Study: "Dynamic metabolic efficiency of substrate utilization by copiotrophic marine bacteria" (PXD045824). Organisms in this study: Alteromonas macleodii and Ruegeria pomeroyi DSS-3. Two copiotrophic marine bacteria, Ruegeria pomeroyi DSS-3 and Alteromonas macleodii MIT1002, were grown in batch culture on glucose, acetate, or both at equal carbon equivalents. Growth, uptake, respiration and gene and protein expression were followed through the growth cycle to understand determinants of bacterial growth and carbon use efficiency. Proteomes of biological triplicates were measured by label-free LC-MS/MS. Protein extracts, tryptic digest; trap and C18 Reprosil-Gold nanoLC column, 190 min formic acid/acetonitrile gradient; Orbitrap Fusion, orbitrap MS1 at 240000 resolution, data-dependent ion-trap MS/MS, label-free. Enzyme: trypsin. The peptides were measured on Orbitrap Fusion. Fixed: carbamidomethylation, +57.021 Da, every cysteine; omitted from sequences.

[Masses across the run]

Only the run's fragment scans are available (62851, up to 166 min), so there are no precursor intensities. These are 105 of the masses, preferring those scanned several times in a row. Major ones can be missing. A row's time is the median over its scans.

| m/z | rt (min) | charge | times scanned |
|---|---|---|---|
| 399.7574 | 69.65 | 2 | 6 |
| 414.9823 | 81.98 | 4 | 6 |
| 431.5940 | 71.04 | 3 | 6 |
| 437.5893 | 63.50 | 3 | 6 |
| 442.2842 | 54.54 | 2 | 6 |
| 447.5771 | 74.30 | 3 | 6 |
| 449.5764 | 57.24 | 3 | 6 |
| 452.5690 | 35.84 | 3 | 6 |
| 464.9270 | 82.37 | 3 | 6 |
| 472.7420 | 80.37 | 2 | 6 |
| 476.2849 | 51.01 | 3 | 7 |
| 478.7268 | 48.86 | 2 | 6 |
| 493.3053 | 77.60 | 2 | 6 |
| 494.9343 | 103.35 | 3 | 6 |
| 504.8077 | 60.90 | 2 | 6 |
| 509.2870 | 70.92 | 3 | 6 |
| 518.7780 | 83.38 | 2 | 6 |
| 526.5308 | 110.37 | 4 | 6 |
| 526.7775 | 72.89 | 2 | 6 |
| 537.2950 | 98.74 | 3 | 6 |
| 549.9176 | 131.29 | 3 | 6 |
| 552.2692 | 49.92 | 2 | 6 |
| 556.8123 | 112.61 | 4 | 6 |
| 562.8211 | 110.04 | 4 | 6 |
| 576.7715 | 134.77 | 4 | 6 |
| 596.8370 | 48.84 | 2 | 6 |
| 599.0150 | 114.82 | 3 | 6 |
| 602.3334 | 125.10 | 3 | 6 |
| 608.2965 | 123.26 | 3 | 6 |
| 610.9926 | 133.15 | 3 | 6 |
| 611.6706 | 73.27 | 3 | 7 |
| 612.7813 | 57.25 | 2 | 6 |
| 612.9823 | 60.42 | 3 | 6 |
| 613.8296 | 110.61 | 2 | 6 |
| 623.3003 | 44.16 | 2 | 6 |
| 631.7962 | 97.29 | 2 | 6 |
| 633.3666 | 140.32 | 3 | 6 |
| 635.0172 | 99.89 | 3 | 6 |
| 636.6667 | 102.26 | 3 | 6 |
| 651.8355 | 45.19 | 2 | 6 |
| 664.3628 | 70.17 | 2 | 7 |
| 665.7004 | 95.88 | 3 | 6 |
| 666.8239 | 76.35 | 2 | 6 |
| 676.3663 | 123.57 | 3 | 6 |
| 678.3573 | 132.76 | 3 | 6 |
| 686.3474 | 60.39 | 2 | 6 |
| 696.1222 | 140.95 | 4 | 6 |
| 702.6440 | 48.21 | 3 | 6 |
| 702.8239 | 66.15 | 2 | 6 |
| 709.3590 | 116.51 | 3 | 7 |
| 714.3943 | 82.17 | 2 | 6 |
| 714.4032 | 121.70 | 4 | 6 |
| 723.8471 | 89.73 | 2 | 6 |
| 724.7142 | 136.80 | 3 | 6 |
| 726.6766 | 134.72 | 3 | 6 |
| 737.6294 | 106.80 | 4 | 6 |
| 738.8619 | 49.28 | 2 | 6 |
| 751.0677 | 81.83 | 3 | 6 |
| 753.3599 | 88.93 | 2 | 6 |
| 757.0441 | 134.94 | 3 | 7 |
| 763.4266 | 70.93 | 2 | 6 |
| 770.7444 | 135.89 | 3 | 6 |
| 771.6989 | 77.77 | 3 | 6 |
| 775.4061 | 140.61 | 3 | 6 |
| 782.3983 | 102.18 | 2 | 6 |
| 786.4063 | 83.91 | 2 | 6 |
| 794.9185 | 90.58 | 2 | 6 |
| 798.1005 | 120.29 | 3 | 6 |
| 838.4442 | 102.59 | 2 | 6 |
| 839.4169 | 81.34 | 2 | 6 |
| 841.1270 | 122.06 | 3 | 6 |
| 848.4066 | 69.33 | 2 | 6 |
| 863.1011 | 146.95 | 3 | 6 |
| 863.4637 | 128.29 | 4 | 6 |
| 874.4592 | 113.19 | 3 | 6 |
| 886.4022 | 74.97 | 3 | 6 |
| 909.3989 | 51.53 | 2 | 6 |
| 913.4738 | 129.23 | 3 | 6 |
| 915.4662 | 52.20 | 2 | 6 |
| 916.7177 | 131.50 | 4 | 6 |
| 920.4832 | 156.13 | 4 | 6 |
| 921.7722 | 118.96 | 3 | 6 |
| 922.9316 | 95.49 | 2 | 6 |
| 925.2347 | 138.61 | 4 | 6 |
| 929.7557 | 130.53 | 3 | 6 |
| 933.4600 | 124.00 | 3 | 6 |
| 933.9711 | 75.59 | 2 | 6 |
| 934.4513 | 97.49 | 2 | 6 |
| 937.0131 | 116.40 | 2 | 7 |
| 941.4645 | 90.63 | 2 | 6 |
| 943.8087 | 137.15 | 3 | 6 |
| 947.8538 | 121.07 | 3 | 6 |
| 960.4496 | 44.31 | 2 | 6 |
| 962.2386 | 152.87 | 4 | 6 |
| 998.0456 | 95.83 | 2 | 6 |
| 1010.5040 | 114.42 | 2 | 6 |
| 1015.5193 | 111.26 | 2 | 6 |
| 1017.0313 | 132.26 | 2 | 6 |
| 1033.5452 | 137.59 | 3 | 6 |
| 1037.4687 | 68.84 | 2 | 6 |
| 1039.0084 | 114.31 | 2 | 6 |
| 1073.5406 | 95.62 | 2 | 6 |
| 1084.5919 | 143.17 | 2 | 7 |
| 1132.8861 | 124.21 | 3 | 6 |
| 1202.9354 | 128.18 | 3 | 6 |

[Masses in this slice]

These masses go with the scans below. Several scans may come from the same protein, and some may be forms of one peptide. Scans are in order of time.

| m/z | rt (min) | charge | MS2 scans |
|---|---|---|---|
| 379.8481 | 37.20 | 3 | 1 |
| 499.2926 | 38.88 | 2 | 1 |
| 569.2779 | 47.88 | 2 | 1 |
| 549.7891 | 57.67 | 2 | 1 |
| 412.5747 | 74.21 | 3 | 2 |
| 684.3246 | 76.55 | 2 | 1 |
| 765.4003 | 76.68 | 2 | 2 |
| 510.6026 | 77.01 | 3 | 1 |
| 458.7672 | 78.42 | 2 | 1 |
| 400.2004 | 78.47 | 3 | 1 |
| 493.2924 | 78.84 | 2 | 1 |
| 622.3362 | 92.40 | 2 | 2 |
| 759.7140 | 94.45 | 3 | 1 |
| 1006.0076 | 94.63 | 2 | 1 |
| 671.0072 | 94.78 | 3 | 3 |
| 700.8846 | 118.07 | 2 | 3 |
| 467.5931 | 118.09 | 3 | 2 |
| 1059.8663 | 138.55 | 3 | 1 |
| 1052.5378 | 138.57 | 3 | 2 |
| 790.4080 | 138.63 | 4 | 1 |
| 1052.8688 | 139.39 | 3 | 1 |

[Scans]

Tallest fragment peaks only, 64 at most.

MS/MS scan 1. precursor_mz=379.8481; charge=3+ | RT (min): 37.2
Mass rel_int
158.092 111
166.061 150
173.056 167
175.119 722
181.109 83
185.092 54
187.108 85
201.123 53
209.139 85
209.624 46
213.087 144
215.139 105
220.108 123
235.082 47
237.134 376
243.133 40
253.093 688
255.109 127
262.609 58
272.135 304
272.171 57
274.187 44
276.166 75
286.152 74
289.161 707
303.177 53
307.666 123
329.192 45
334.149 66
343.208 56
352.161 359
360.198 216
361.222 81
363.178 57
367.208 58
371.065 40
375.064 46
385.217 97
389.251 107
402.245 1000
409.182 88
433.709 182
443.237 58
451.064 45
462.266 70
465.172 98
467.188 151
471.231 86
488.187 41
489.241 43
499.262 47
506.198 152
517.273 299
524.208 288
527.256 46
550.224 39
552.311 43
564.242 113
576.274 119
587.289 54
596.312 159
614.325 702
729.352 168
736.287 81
Peak labels: y3 (402.245); y1 (175.119); y2 (289.161); y5 (614.325); int(HD) (253.093); int(VH) (237.134); int(DVH) (352.161); y2-NH3 (272.135); y4 (517.273); b5 (524.208); y7^2 (433.709); y6 (729.352); b2 (173.056); y5-H2O (596.312); b5-H2O (506.198); int(DVHD) (467.188); int(DP) (213.087); y5^2 (307.666); y1-NH3 (158.092); int(HDPD) (465.172); y3-NH3 (385.217); b4 (409.182); int(VH-CO) (209.139); b7 (736.287); b5^2 (262.609); int(DP-CO) (185.092); y4-H2O (499.262)
Proposed peptide: GDVHDPDLNR
How sure: high

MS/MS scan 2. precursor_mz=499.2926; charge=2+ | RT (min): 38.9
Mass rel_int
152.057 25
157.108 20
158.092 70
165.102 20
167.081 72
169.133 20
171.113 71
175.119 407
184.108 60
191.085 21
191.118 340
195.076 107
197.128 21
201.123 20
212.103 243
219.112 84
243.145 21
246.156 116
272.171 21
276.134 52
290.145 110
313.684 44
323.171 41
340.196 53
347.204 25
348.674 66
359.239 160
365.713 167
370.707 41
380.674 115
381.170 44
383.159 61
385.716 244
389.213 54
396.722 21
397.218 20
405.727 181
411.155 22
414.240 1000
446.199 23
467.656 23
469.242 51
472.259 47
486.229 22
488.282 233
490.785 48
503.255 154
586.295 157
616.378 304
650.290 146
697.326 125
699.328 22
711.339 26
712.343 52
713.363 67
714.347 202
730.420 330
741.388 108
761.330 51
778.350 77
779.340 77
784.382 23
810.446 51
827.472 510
Peak labels: y7^2 (414.240); y7 (827.472); y1 (175.119); y6 (730.420); y5 (616.378); int(PN) (212.103); y4 (488.282); y7-NH3^2 (405.727); y6^2 (365.713); y3 (359.239); y2 (246.156); b2 (171.113); y1-NH3 (158.092); int(PN-CO) (184.108); int(PNK) (340.196); y7-NH3 (810.446); int(PNKE) (469.242); int(NK) (243.145); y1-H2O (157.108)
Proposed peptide: GLPNKEIAR
How sure: high
Another precursor seems to contribute: AFQM(ox)NVDR (2+), giving b2 (219.112); y2 (290.145); y3 (389.213); y4 (503.255); y5 (650.290); y6 (778.350)

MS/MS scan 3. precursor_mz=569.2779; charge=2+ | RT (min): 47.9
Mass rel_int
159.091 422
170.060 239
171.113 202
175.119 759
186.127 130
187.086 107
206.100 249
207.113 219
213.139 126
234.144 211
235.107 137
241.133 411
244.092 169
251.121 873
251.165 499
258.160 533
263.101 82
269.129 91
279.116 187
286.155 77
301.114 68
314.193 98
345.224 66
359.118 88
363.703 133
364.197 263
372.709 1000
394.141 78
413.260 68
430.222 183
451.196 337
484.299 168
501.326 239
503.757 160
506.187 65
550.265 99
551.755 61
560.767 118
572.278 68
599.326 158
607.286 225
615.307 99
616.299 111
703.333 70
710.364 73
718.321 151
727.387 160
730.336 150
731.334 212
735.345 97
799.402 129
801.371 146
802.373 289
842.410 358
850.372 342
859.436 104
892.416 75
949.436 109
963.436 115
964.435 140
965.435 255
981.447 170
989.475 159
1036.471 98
Peak labels: y6^2 (372.709); a2 (251.121); y1 (175.119); y4^2 (251.165); y7-NH3 (842.410); y6-NH3^2 (364.197); y4 (501.326); int(AV) (171.113); b2 (279.116); y7^2 (430.222); int(DQ) (244.092); y4-NH3 (484.299); y8^2 (503.757); y6-NH3 (727.387); y8-NH3 (989.475); y5-NH3 (599.326); b8 isotope (964.435); int(FD-CO) (235.107); y6-H2O^2 (363.703); precursor-NH3^2 (560.767); b8 (963.436); y7 (859.436); y2-NH3 (314.193); int(DQD) (359.118); int(FD) (263.101); b3 (394.141); y3-NH3 (413.260); int(FDQD) (506.187)
Proposed peptide: MFDQDAVRR
How sure: high
Another precursor seems to contribute: WVDQGVGCSK (2+), giving y2 (234.144); b2 (286.155); y4 (451.196); y5 (550.265); y6 (607.286); y7 (735.345); y8 (850.372); y9 (949.436)

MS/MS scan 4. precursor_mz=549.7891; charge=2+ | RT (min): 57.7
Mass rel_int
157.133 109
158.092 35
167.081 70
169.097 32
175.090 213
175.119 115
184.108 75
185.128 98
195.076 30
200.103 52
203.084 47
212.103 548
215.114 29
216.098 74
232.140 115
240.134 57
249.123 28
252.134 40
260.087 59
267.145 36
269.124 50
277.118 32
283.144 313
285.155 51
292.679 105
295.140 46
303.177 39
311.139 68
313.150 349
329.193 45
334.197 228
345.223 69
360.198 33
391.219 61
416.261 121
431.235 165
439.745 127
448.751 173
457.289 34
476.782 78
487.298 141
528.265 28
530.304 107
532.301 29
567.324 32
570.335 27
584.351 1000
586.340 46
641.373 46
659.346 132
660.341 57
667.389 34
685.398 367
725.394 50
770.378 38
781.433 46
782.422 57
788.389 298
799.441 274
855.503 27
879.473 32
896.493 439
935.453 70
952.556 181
Peak labels: y6 (584.351); int(PN) (212.103); y9 (896.493); y7 (685.398); int(PNT) (313.150); y8 (799.441); y7-H2O^2 (334.197); a2 (175.090); y9^2 (448.751); y5 (487.298); y9-H2O^2 (439.745); y4 (416.261); y2 (232.140); y1 (175.119); int(AI-CO) (157.133); y6^2 (292.679); int(AI) (185.128); int(PN-CO) (184.108); int(NT) (216.098); y3 (345.223); y8-H2O^2 (391.219); y8-NH3 (782.422); int(PAA) (240.134); b2 (203.084); y8-H2O (781.433); int(PNT-H2O) (295.140); y1-NH3 (158.092); y7-H2O (667.389); y6-NH3 (567.324); int(PA) (169.097); y9-NH3 (879.473); y2-NH3 (215.114)
Proposed peptide: AMPNTPAAIGR
How sure: high
Another precursor seems to contribute: YFEEVAQGR (2+), giving b2 (311.139); y3 (360.198); y4 (431.235); y5 (530.304); y6 (659.346); y7 (788.389); y8 (935.453)

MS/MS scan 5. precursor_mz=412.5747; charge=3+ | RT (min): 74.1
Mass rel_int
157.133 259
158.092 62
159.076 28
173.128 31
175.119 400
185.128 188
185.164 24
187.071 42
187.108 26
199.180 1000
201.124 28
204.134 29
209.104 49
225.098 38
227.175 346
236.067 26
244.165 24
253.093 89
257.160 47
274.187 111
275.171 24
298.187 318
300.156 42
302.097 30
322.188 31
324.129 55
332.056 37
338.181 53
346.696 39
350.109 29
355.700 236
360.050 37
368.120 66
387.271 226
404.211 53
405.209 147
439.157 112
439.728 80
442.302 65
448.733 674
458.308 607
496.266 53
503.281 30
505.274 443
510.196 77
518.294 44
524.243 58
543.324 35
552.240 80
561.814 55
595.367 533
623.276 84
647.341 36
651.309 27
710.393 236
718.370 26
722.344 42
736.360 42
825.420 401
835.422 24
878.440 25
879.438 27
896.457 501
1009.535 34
Peak labels: a2 (199.180); y8^2 (448.733); y4 (458.308); y5 (595.367); y8 (896.457); y9^2 (505.274); y7 (825.420); y1 (175.119); b2 (227.175); y5^2 (298.187); int(LA-CO) (157.133); y6^2 (355.700); y6 (710.393); y3 (387.271); int(LA) (185.128); int(ADDH) (439.157); y2 (274.187); int(DH) (253.093); y8-H2O^2 (439.728); int(DDH) (368.120); y1-NH3 (158.092); int(DHA) (324.129); y10^2 (561.814); y9-H2O^2 (496.266); y7-H2O^2 (404.211); int(HA) (209.104); y2-NH3 (257.160); int(AD) (187.071); int(LAD) (300.156); y6-H2O^2 (346.696); int(DH-CO) (225.098); y9 (1009.535); int(HAL) (322.188); int(ADD) (302.097); int(AD-CO) (159.076); y8-NH3 (879.438); y8-H2O (878.440)
Proposed peptide: ILLADDHALVR
How sure: high

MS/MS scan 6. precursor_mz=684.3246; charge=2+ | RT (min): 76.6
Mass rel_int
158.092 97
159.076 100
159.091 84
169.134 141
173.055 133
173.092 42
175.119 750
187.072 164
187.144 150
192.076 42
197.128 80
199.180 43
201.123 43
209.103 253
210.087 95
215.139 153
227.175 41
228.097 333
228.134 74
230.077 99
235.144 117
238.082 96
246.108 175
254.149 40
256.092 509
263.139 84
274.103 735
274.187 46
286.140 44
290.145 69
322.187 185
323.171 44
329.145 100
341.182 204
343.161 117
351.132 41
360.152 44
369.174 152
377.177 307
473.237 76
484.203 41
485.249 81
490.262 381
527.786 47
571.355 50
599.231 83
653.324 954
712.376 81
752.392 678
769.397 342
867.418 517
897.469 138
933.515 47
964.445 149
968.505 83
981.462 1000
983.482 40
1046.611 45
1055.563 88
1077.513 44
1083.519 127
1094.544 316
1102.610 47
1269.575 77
Peak labels: y8 (981.462); y5 (653.324); y1 (175.119); b3 (274.103); y6 (752.392); y7 (867.418); b3-H2O (256.092); y4 (490.262); y9 (1094.544); y3 (377.177); a3 (246.108); int(TL) (215.139); b4-H2O (369.174); int(TL-CO) (187.144); b2 (173.055); int(LND) (343.161); int(VY-CO) (235.144); int(NDV) (329.145); int(GT) (159.076); int(ND) (230.077); y1-NH3 (158.092); int(VY) (263.139); b6-NH3 (599.231); int(TL-H2O) (197.128); y4-NH3 (473.237); int(LN) (228.134); y2 (290.145); y9-NH3 (1077.513); y3-NH3 (360.152); int(LS) (201.123); b5-NH3 (484.203)
Proposed peptide: DGTLNDVYLSDR
How sure: high
Another precursor seems to contribute: VGEDAQGNIFYR (2+), giving b3 (286.140); y3 (485.249); y5 (712.376); y6 (769.397); y9 (1083.519)

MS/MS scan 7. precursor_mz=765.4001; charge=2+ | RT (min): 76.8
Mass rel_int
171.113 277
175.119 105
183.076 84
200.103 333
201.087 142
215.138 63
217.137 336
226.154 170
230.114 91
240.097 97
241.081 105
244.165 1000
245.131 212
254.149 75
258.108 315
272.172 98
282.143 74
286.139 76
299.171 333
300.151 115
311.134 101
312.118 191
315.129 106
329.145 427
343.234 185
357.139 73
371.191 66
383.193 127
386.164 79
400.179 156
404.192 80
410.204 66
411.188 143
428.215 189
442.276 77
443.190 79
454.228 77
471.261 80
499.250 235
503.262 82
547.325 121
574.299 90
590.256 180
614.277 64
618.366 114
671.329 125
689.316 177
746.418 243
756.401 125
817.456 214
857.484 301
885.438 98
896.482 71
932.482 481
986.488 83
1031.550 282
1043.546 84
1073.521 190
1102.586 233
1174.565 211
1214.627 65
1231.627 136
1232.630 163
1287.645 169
Peak labels: y2 (244.165); y10 (932.482); int(AQE) (329.145); b3 (299.171); int(AQ) (200.103); int(QE) (258.108); y11 (1031.550); b2 (171.113); y8 (746.418); b5 (499.250); y12 (1102.586); y9 (817.456); b4 (428.215); y3 (343.234); y2-H2O (226.154); y13 isotope (1232.630); int(AQEA) (400.179); b4-NH3 (411.188); int(EA) (201.087); y13 (1231.627); precursor-H2O^2 (756.401); y5 (547.325); y6 (618.366); int(DAGA) (315.129); int(AQE-H2O) (311.134); int(QE-H2O) (240.097); int(QE-CO) (230.114); int(EA-H2O) (183.076); int(AVD) (286.139); b3-NH3 (282.143); b4-H2O (410.204)
Proposed peptide: VAQEAVDAGAAGFVPK
How sure: high
Another precursor seems to contribute: MILTSTEGQEGLPR (2+), giving y1 (175.119); b2 (245.131); y2 (272.172); y4 (442.276); y8 (885.438); y9 (986.488); y10 (1073.521); y11 (1174.565); y12 (1287.645)

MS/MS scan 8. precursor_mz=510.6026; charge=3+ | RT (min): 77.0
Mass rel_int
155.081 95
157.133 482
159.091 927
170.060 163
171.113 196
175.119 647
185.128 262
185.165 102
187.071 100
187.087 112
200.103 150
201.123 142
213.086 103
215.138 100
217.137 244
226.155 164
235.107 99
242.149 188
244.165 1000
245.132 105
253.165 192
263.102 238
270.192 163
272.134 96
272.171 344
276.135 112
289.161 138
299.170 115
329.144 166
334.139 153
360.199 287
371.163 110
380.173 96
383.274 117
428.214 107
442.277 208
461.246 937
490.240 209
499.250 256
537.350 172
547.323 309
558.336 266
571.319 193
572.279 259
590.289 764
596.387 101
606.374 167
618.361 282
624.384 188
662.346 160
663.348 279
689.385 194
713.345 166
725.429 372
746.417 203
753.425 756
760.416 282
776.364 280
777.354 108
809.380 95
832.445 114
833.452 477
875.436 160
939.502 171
The same neutral mass as scan 7, in a different charge state and at about the same time. The peaks in common include that scan's b2, b3, b4, b5, y2, y5, y6 and y8.
Peak labels: y2 (244.165); y5 (547.323); y6 (618.361); b5 (499.250); y8 (746.417); b2 (171.113); b7 (713.345); y2-H2O (226.155); b3 (299.170); b4 (428.214)
Proposed peptide: VAQEAVDAGAAGFVPK
How sure: high
Another precursor seems to contribute: IRLPGSEWETANR (3+), giving y1 (175.119); b2 (270.192); y2 (289.161); y3 (360.199); b3 (383.274); y4 (461.246); b5 (537.350); y5 (590.289); b6 (624.384); b7 (753.425); y6 (776.364); b8 (939.502)

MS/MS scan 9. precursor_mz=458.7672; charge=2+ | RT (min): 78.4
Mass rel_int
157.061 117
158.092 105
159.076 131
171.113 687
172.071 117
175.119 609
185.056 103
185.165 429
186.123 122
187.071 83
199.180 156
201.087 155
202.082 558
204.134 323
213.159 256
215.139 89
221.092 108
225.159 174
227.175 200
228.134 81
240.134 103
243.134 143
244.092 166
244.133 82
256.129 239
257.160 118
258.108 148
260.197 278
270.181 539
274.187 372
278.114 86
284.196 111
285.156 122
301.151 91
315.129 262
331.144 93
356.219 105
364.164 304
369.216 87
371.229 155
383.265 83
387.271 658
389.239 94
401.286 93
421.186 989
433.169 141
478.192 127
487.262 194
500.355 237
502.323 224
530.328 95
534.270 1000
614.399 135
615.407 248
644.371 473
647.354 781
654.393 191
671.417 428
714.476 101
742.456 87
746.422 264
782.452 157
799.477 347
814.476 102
Peak labels: y5 (534.270); y4 (421.186); y6 (647.354); b2 (171.113); b3 (270.181); y2 (204.134); y3 (364.164); y7 (746.422); y2-H2O (186.123); int(LLG) (284.196); int(LGC) (331.144); b4 (383.265)
Proposed peptide: GLVLLGCGK
How sure: high
Another precursor seems to contribute: YGGEAVGAGNILVR (3+), giving y1 (175.119); b2 (221.092); y2 (274.187); b3 (278.114); y3 (387.271); b5 (478.192); y4 (500.355); y5 (614.399); y6 (671.417); y7 (742.456); y8 (799.477)

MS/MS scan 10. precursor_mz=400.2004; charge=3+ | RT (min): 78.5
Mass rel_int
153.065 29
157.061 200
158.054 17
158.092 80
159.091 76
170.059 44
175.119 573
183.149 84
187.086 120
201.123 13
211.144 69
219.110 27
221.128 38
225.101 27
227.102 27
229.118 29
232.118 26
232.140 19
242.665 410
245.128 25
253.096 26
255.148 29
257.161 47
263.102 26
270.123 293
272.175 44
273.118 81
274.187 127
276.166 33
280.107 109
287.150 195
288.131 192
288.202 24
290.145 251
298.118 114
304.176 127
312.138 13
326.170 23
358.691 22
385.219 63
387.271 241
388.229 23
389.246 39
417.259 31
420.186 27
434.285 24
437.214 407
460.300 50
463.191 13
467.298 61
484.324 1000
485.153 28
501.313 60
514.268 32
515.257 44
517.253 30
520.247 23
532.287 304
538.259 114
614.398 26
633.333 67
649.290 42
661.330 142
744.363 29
Peak labels: y1 (175.119); y3 (437.214); b4 (532.287); y2 (290.145); b2-NH3 (287.150); b5 (661.330); b2 (304.176); y4 (538.259); y2-NH3 (273.118); y1-NH3 (158.092); a5 (633.333); int(RLD) (385.219); b4-NH3 (515.257); y5-H2O (649.290); b3 (417.259); y8-H2O^2 (517.253); b6-H2O (744.363); y3-NH3 (420.186); y3^2 (219.110); y4-H2O (520.247)
Proposed peptide: FRLDETFDR
How sure: high

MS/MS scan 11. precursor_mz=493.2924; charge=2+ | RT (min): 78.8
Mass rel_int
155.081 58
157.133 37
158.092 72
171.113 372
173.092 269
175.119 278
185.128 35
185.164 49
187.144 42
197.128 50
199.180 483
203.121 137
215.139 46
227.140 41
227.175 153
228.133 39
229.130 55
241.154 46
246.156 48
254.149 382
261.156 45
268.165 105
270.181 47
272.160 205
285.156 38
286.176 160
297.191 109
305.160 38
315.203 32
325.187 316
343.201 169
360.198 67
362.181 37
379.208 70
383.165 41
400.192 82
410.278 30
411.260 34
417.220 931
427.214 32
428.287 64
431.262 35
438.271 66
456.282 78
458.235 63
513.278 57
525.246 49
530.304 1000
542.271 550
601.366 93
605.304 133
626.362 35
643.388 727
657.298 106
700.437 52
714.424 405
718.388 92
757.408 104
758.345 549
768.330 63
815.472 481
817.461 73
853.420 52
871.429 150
Peak labels: y5 (530.304); y4 (417.220); y6 (643.388); y8 (815.472); y7 (714.424); b3-H2O (254.149); b2 (171.113); b4-H2O (325.187); y1 (175.119); int(TA) (173.092); b3 (272.160); b4 (343.201); int(ITA) (286.176); int(ITA-H2O) (268.165); y4-NH3 (400.192); b5 (456.282); y1-NH3 (158.092); y3 (360.198); b5-H2O (438.271); a5 (428.287); int(TA-H2O) (155.081); y5-NH3 (513.278); y2-NH3 (229.130); int(IT-H2O) (197.128); y2 (246.156); int(IT) (215.139); int(IT-CO) (187.144); int(IGN) (285.156); int(AL-CO) (157.133); int(AL) (185.128); y6-NH3 (626.362); a4 (315.203)
Proposed peptide: GITALIGNAR
How sure: high
Another precursor seems to contribute: ILTDYGFR (2+), giving b2 (227.175); y3 (379.208); y4 (542.271); y5 (657.298); y6 (758.345); y7 (871.429)

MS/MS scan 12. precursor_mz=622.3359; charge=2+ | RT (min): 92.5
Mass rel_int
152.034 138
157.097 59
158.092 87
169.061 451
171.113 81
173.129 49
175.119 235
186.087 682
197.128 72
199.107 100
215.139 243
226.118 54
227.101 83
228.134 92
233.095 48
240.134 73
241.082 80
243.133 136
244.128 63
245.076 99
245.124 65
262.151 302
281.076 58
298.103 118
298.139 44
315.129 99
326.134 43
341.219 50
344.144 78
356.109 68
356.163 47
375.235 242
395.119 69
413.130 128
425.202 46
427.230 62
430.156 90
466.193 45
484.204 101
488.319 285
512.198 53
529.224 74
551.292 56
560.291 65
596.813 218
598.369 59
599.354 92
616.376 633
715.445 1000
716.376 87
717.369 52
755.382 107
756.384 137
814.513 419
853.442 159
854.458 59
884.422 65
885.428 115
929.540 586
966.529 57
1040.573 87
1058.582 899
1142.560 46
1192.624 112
Peak labels: y6 (715.445); y9 (1058.582); b2 (186.087); y5 (616.376); y8 (929.540); b2-NH3 (169.061); y7 (814.513); y2 (262.151); y4 (488.319); y3 (375.235); y1 (175.119); b4-NH3 (413.130); b3-NH3 (298.103); int(ED) (245.076); b3 (315.129); y5-NH3 (599.354); int(VQ) (228.134); b4 (430.156); a2 (158.092); y9-H2O (1040.573); int(EDV) (344.144); b5 (529.224); y2-NH3 (245.124); y5-H2O (598.369); b5-NH3 (512.198); int(VQL) (341.219); int(EDV-H2O) (326.134)
Proposed peptide: GQEDVVQLLSR
How sure: high

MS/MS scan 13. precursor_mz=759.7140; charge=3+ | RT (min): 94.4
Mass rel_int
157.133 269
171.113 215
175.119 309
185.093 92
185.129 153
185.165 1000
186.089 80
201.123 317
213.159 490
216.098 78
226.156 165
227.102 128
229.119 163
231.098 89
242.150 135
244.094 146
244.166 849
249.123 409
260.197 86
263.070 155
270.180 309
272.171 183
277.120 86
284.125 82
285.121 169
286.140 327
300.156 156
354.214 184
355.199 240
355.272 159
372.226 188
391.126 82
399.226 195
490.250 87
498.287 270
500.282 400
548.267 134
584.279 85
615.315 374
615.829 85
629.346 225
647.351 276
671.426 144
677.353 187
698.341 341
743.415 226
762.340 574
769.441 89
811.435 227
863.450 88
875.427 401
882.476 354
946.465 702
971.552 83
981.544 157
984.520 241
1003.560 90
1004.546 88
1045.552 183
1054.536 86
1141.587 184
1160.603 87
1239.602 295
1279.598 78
Peak labels: -
Proposed peptide: not identified
Seems to contain ions of: VIGIDLGTTNSCVAIM(ox)DGAQPK (3+), giving b2 (213.159); y2 (244.166); b3 (270.180); y3 (372.226); y5 (500.282); y7 (762.340); b8 (769.441); y8 (875.427); y9 (946.465)

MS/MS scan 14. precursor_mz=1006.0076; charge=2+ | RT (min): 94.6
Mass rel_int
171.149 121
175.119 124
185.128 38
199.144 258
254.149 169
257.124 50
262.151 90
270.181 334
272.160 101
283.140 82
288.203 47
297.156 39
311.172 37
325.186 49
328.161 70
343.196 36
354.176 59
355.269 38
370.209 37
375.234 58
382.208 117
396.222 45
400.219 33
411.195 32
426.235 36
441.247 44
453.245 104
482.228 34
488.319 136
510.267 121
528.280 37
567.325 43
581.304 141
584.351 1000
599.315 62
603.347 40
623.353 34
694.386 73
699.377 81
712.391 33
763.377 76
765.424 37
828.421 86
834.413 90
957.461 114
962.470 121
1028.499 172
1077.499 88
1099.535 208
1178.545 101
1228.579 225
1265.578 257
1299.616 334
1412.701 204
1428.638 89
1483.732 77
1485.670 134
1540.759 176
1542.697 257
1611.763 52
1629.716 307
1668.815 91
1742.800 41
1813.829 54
Peak labels: y5 (584.351); y12 (1299.616); y11 (1228.579); y10 (1099.535); y13 (1412.701); y15 (1540.759); y9 (1028.499); b3-H2O (254.149); b8-H2O (581.304); y1 (175.119); b7-H2O (510.267); b5-H2O (382.208); y8 (957.461); b6-H2O (453.245); b3 (272.160); y17 (1668.815); y7 (828.421); y6 (699.377); y14 (1483.732); b9-H2O (694.386); b8 (599.315); int(AGAG) (257.124); b4-H2O (325.186); y2 (288.203); y5-NH3 (567.325); int(PAQ) (297.156); int(AL) (185.128); b10-H2O (765.424); b7 (528.280); b4 (343.196); b9 (712.391); b5 (400.219)
Proposed peptide: ATVAGAGALAEAAEEDPAQLR
How sure: high
Another precursor seems to contribute: VVALSGGYSTDQACDLLSR (2+), giving b2 (199.144); y2 (262.151); b3 (270.181); y3 (375.234); y4 (488.319); y5 (603.347); y6 (763.377); y7 (834.413); y8 (962.470); y9 (1077.499); y10 (1178.545); y11 (1265.578); y12 (1428.638); y13 (1485.670); y15 (1629.716); y16 (1742.800); y17 (1813.829)

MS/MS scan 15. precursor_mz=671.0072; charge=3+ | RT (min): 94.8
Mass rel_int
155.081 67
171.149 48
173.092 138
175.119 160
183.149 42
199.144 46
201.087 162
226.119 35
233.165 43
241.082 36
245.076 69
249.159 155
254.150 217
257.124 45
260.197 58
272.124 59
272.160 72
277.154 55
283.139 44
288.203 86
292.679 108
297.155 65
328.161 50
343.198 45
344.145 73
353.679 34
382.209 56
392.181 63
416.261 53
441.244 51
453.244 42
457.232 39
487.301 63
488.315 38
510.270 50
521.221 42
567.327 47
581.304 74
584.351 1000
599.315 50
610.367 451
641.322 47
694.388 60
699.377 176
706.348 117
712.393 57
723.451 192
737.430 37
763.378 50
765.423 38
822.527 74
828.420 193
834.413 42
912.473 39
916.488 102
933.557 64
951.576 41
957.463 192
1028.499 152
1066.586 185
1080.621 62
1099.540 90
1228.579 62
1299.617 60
The same neutral mass as scan 14, in a different charge state and at about the same time. Recurring here: that scan's y5, y6, y7, y8, y9, y10, y11 and y12.
Peak labels: y5 (584.351); b3-H2O (254.150); y7 (828.420); y8 (957.463); y6 (699.377); int(AE) (201.087); y1 (175.119); y9 (1028.499); b2 (173.092); y5^2 (292.679); y10 (1099.540); y2 (288.203); b8-H2O (581.304); b3 (272.160); int(ED) (245.076); b2-H2O (155.081); int(PAQ) (297.155); y4 (487.301); y11 (1228.579); y12 (1299.617); b9-H2O (694.388); int(AEA) (272.124); b9 (712.393); b5-H2O (382.209); y3 (416.261); b7-H2O (510.270); b8 (599.315); y5-NH3 (567.327); int(AGAG) (257.124); b4 (343.198); b6-H2O (453.244); b11 (912.473); b10-H2O (765.423)
Proposed peptide: ATVAGAGALAEAAEEDPAQLR
How sure: high

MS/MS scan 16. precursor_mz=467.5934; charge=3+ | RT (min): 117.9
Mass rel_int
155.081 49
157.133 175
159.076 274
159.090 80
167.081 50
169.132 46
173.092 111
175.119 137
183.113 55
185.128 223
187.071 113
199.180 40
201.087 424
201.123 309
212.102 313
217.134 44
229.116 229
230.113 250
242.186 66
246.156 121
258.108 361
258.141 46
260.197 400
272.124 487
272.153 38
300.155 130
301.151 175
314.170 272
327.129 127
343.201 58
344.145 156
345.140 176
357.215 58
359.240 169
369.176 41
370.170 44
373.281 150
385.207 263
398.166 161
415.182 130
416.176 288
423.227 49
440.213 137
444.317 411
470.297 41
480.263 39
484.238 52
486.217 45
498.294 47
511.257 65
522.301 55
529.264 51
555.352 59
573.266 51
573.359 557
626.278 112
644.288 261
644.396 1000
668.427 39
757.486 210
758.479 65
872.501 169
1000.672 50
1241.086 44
Peak labels: y6 (644.396); y5 (573.359); int(AEA) (272.124); int(AE) (201.087); y4 (444.317); y2 (260.197); int(AAD) (258.108); b3-H2O (212.102); int(DL-CO) (201.123); b5 (416.176); b2 (159.076); int(LAE) (314.170); int(LAEA) (385.207); b7 (644.288); b3 (230.113); int(DL) (229.116); int(LA) (185.128); y7 (757.486); int(SAAD) (345.140); int(LA-CO) (157.133); b4 (301.151); y8 (872.501); b5-H2O (398.166); int(DLD) (344.145); y3 (373.281); int(ADL) (300.155); int(ADLD) (415.182); int(AD) (187.071); b7-H2O (626.278); int(AE-CO) (173.092); y2-H2O (242.186); y5-H2O (555.352); b6 (529.264)
Proposed peptide: ASAADLDLAEALLK
How sure: high

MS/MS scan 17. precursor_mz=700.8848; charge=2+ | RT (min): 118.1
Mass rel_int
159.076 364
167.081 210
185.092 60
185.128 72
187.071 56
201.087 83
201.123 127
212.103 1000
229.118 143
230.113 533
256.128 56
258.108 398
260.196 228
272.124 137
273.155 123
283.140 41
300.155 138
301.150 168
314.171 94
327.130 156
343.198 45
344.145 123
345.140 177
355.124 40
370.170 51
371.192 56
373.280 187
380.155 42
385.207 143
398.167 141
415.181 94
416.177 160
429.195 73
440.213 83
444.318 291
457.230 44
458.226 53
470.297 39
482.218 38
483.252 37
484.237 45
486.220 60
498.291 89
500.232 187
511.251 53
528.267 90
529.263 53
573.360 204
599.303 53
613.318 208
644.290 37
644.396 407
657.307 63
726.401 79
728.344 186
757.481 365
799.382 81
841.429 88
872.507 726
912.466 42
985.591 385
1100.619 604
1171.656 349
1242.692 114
The same neutral mass as scan 16, at another charge and at about the same time. Shared peaks include scan 16's b7, y2, y3, y4, y5, y6, y7 and y8.
Peak labels: b3-H2O (212.103); y8 (872.507); y10 (1100.619); b3 (230.113); y6 (644.396); int(AAD) (258.108); y9 (985.591); y7 (757.481); b2 (159.076); y11 (1171.656); y4 (444.318); y2 (260.196); y5 (573.360); y3 (373.280); int(SAAD) (345.140); b4 (301.150); b5 (416.177); int(DL) (229.118); int(LAEA) (385.207); b5-H2O (398.167); int(ADL) (300.155); int(AEA) (272.124); int(DL-CO) (201.123); a4 (273.155); int(DLD) (344.145); y12 (1242.692); int(ADLD) (415.181); int(LAE) (314.171); int(AE) (201.087); int(DLAE) (429.195); int(LA) (185.128); int(AD) (187.071); int(AADL) (371.192); b6-H2O (511.251); b6 (529.263); int(DLDL) (457.230); b4-H2O (283.140); b7 (644.290)
Proposed peptide: ASAADLDLAEALLK
How sure: high

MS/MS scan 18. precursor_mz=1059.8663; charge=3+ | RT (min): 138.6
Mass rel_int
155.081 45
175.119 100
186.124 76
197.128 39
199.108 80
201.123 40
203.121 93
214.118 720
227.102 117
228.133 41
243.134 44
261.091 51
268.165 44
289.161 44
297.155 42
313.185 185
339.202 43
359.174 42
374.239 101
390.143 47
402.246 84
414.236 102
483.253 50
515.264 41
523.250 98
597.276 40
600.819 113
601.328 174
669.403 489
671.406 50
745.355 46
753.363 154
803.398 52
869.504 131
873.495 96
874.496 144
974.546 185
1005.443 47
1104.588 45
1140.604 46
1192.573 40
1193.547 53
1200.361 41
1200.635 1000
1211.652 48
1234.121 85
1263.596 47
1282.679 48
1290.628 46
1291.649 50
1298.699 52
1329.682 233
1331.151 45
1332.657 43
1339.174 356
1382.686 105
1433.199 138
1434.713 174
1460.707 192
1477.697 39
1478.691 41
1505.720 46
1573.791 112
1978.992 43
Peak labels: -
Proposed peptide: not identified

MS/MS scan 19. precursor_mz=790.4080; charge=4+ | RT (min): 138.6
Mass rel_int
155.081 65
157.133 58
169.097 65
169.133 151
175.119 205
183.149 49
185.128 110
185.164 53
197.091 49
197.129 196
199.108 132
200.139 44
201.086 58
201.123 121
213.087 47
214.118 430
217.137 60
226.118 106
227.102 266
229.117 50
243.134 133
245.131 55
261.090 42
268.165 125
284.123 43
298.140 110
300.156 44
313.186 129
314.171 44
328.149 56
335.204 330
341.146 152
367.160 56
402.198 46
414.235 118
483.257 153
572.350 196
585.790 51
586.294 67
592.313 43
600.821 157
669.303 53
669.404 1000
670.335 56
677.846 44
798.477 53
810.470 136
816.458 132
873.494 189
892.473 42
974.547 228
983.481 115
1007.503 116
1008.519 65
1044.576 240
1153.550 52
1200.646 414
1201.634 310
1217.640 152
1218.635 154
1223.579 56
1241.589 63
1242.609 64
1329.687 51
Peak labels: y6 (669.404); b2 (214.118); y11 (1200.646); y6^2 (335.204); int(EP) (227.102); y9 (974.547); y1 (175.119); y5 (572.350); y8 (873.494); y11^2 (600.821); b5-H2O (483.257); int(LE) (243.134); y7 (816.458); int(EP-CO) (199.108); b3 (313.186); int(PGL) (268.165); int(VT) (201.123); b4 (414.235); int(AL) (185.128); int(PG) (155.081); b13 (1241.589); int(LM-CO) (217.137); int(AL-CO) (157.133); int(PET) (328.149); b13-H2O (1223.579); int(LM) (245.131); b12-NH3 (1153.550); y12 (1329.687); int(EV) (229.117); b2-NH3 (197.091); int(NVTS) (402.198); int(ALE) (314.171); y11-NH3^2 (592.313); int(ME) (261.090)
Proposed peptide: VNVTSPNGTTQAALEVLMEPETGFPGLLNR as its M+3 isotope
How sure: fairly high
Next best: VNVTSPN(deam)GTTQAALEVLMEPETGFPGLLNR as its M+2 isotope [very low]
Deamidation and a 13C precursor both add about 1 Da.

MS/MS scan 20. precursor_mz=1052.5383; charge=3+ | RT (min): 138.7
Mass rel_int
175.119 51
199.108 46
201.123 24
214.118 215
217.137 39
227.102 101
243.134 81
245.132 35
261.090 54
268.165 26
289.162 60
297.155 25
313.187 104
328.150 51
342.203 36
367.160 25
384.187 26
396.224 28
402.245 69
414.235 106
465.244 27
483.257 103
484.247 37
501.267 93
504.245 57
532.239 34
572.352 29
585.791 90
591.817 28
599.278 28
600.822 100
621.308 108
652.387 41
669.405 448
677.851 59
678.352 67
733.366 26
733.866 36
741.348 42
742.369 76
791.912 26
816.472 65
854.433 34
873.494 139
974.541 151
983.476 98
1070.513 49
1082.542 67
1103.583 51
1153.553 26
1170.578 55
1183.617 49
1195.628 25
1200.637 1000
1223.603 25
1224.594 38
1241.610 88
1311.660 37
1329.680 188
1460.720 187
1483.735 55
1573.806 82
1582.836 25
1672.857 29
Peak labels: y11 (1200.637); y6 (669.405); b2 (214.118); y12 (1329.680); y13 (1460.720); y9 (974.541); y8 (873.494); b4 (414.235); b3 (313.187); b5-H2O (483.257); int(EP) (227.102); y11^2 (600.822); b5 (501.267); b13 (1241.610); y14 (1573.806); int(LE) (243.134); y3 (402.245); y7 (816.472); y2 (289.162); b12 (1170.578); b15 (1483.735); int(ME) (261.090); y1 (175.119); int(PET) (328.150); y10 (1103.583); y11-NH3 (1183.617); int(EP-CO) (199.108); int(LM-CO) (217.137); b13-NH3 (1224.594); y12-H2O (1311.660); int(LEV) (342.203); int(LM) (245.132); int(PETGF) (532.239); y15 (1672.857); y5 (572.352); y11-H2O^2 (591.817); b4-H2O (396.224); int(PNGTTQ) (599.278); int(PGL) (268.165); b12-NH3 (1153.553); b13-H2O (1223.603); int(VT) (201.123)
Proposed peptide: VNVTSPNGTTQAALEVLMEPETGFPGLLNR
How sure: high

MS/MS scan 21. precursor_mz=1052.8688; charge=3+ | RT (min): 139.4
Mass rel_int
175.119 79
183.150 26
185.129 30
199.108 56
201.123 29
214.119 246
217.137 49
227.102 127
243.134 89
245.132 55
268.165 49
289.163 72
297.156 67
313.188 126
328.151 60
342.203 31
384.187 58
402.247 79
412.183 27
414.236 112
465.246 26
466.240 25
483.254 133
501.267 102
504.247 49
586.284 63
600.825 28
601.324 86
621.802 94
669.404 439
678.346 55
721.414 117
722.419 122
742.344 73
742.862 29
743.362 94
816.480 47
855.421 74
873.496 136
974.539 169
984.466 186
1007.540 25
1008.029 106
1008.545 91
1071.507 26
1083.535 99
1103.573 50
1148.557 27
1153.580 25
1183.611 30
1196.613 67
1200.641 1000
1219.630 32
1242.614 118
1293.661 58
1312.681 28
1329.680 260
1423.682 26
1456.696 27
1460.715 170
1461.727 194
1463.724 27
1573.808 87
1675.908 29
Compared with scan 20, the neutral mass is about 0.99 Da heavier. Recurring here: scan 20's y7, y8, y9, y11, y11^2, y12, y13 and y14.
Peak labels: y11 (1200.641); y6 (669.404); y12 (1329.680); b2 (214.119); y13 isotope (1461.727); y13 (1460.715); y9 (974.539); y8 (873.496); b5-H2O (483.254); int(EP) (227.102); b3 (313.188); b4 (414.236); b5 (501.267); int(LE) (243.134); y14 (1573.808); y1 (175.119); y3 (402.247); y2 (289.163); int(PET) (328.151); int(EP-CO) (199.108); int(LM) (245.132); int(LM-CO) (217.137); int(PGL) (268.165); y7 (816.480); int(LEV) (342.203); y11-NH3 (1183.611); int(AL) (185.129); int(VT) (201.123); y11^2 (600.825); y28-NH3^2 (1463.724)
Proposed peptide: VNVTSPN(deam)GTTQAALEVLMEPETGFPGLLNR
How sure: fairly high

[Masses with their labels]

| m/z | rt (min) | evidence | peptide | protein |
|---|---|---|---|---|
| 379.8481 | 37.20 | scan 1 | GDVHDPDLNR | rbfA |
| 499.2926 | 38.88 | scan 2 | GLPNKEIAR | DNA-binding response regulator, LuxR family (Q5LWW0) |
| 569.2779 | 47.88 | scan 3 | MFDQDAVRR | rbfA |
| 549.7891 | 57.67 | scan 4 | AMPNTPAAIGR | proC |
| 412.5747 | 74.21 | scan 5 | ILLADDHALVR | DNA-binding response regulator, LuxR family (Q5LWW0) |
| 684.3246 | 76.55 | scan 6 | DGTLNDVYLSDR | Membrane protein, putative (Q5LLY5) |
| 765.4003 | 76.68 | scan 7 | VAQEAVDAGAAGFVPK | DNA-binding response regulator, LuxR family (Q5LWW0) |
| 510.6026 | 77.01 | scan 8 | VAQEAVDAGAAGFVPK | DNA-binding response regulator, LuxR family (Q5LWW0) |
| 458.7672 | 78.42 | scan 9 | GLVLLGCGK | proC |
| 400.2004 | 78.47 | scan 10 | FRLDETFDR | rbfA |
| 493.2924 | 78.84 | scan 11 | GITALIGNAR | proC |
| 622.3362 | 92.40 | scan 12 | GQEDVVQLLSR | rbfA |
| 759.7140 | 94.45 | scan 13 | not assigned | - |
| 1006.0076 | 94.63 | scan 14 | ATVAGAGALAEAAEEDPAQLR | proC |
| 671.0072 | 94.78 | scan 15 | ATVAGAGALAEAAEEDPAQLR | proC |
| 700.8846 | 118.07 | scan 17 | ASAADLDLAEALLK | proC |
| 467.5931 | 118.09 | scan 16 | ASAADLDLAEALLK | proC |
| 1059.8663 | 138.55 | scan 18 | not assigned | - |
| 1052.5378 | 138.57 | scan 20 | VNVTSPNGTTQAALEVLMEPETGFPGLLNR | proC |
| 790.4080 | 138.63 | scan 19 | VNVTSPNGTTQAALEVLMEPETGFPGLLNR as its M+3 isotope | proC |
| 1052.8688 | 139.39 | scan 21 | VNVTSPN(deam)GTTQAALEVLMEPETGFPGLLNR | proC |

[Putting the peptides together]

- Scans 1, 3, 10 and 12: 4 peptides of Ribosome-binding factor A (rbfA, Q5LLT6). These scans cover residues 34-43, 71-81, 104-112 and 119-127 of its 131 residues.
- Scans 2, 5, 7 and 8: 3 peptides of DNA-binding response regulator, LuxR family (SPO0161, Q5LWW0). These scans cover residues 3-13, 88-103 and 158-166 of its 204 residues.
- Scans 4, 9, 11, 14, 15, 16, 17, 19, 20 and 21: 6 peptides of Pyrroline-5-carboxylate reductase (proC, A0A850LI18). These scans cover residues 10-18, 117-151 and 206-256 of its 271 residues.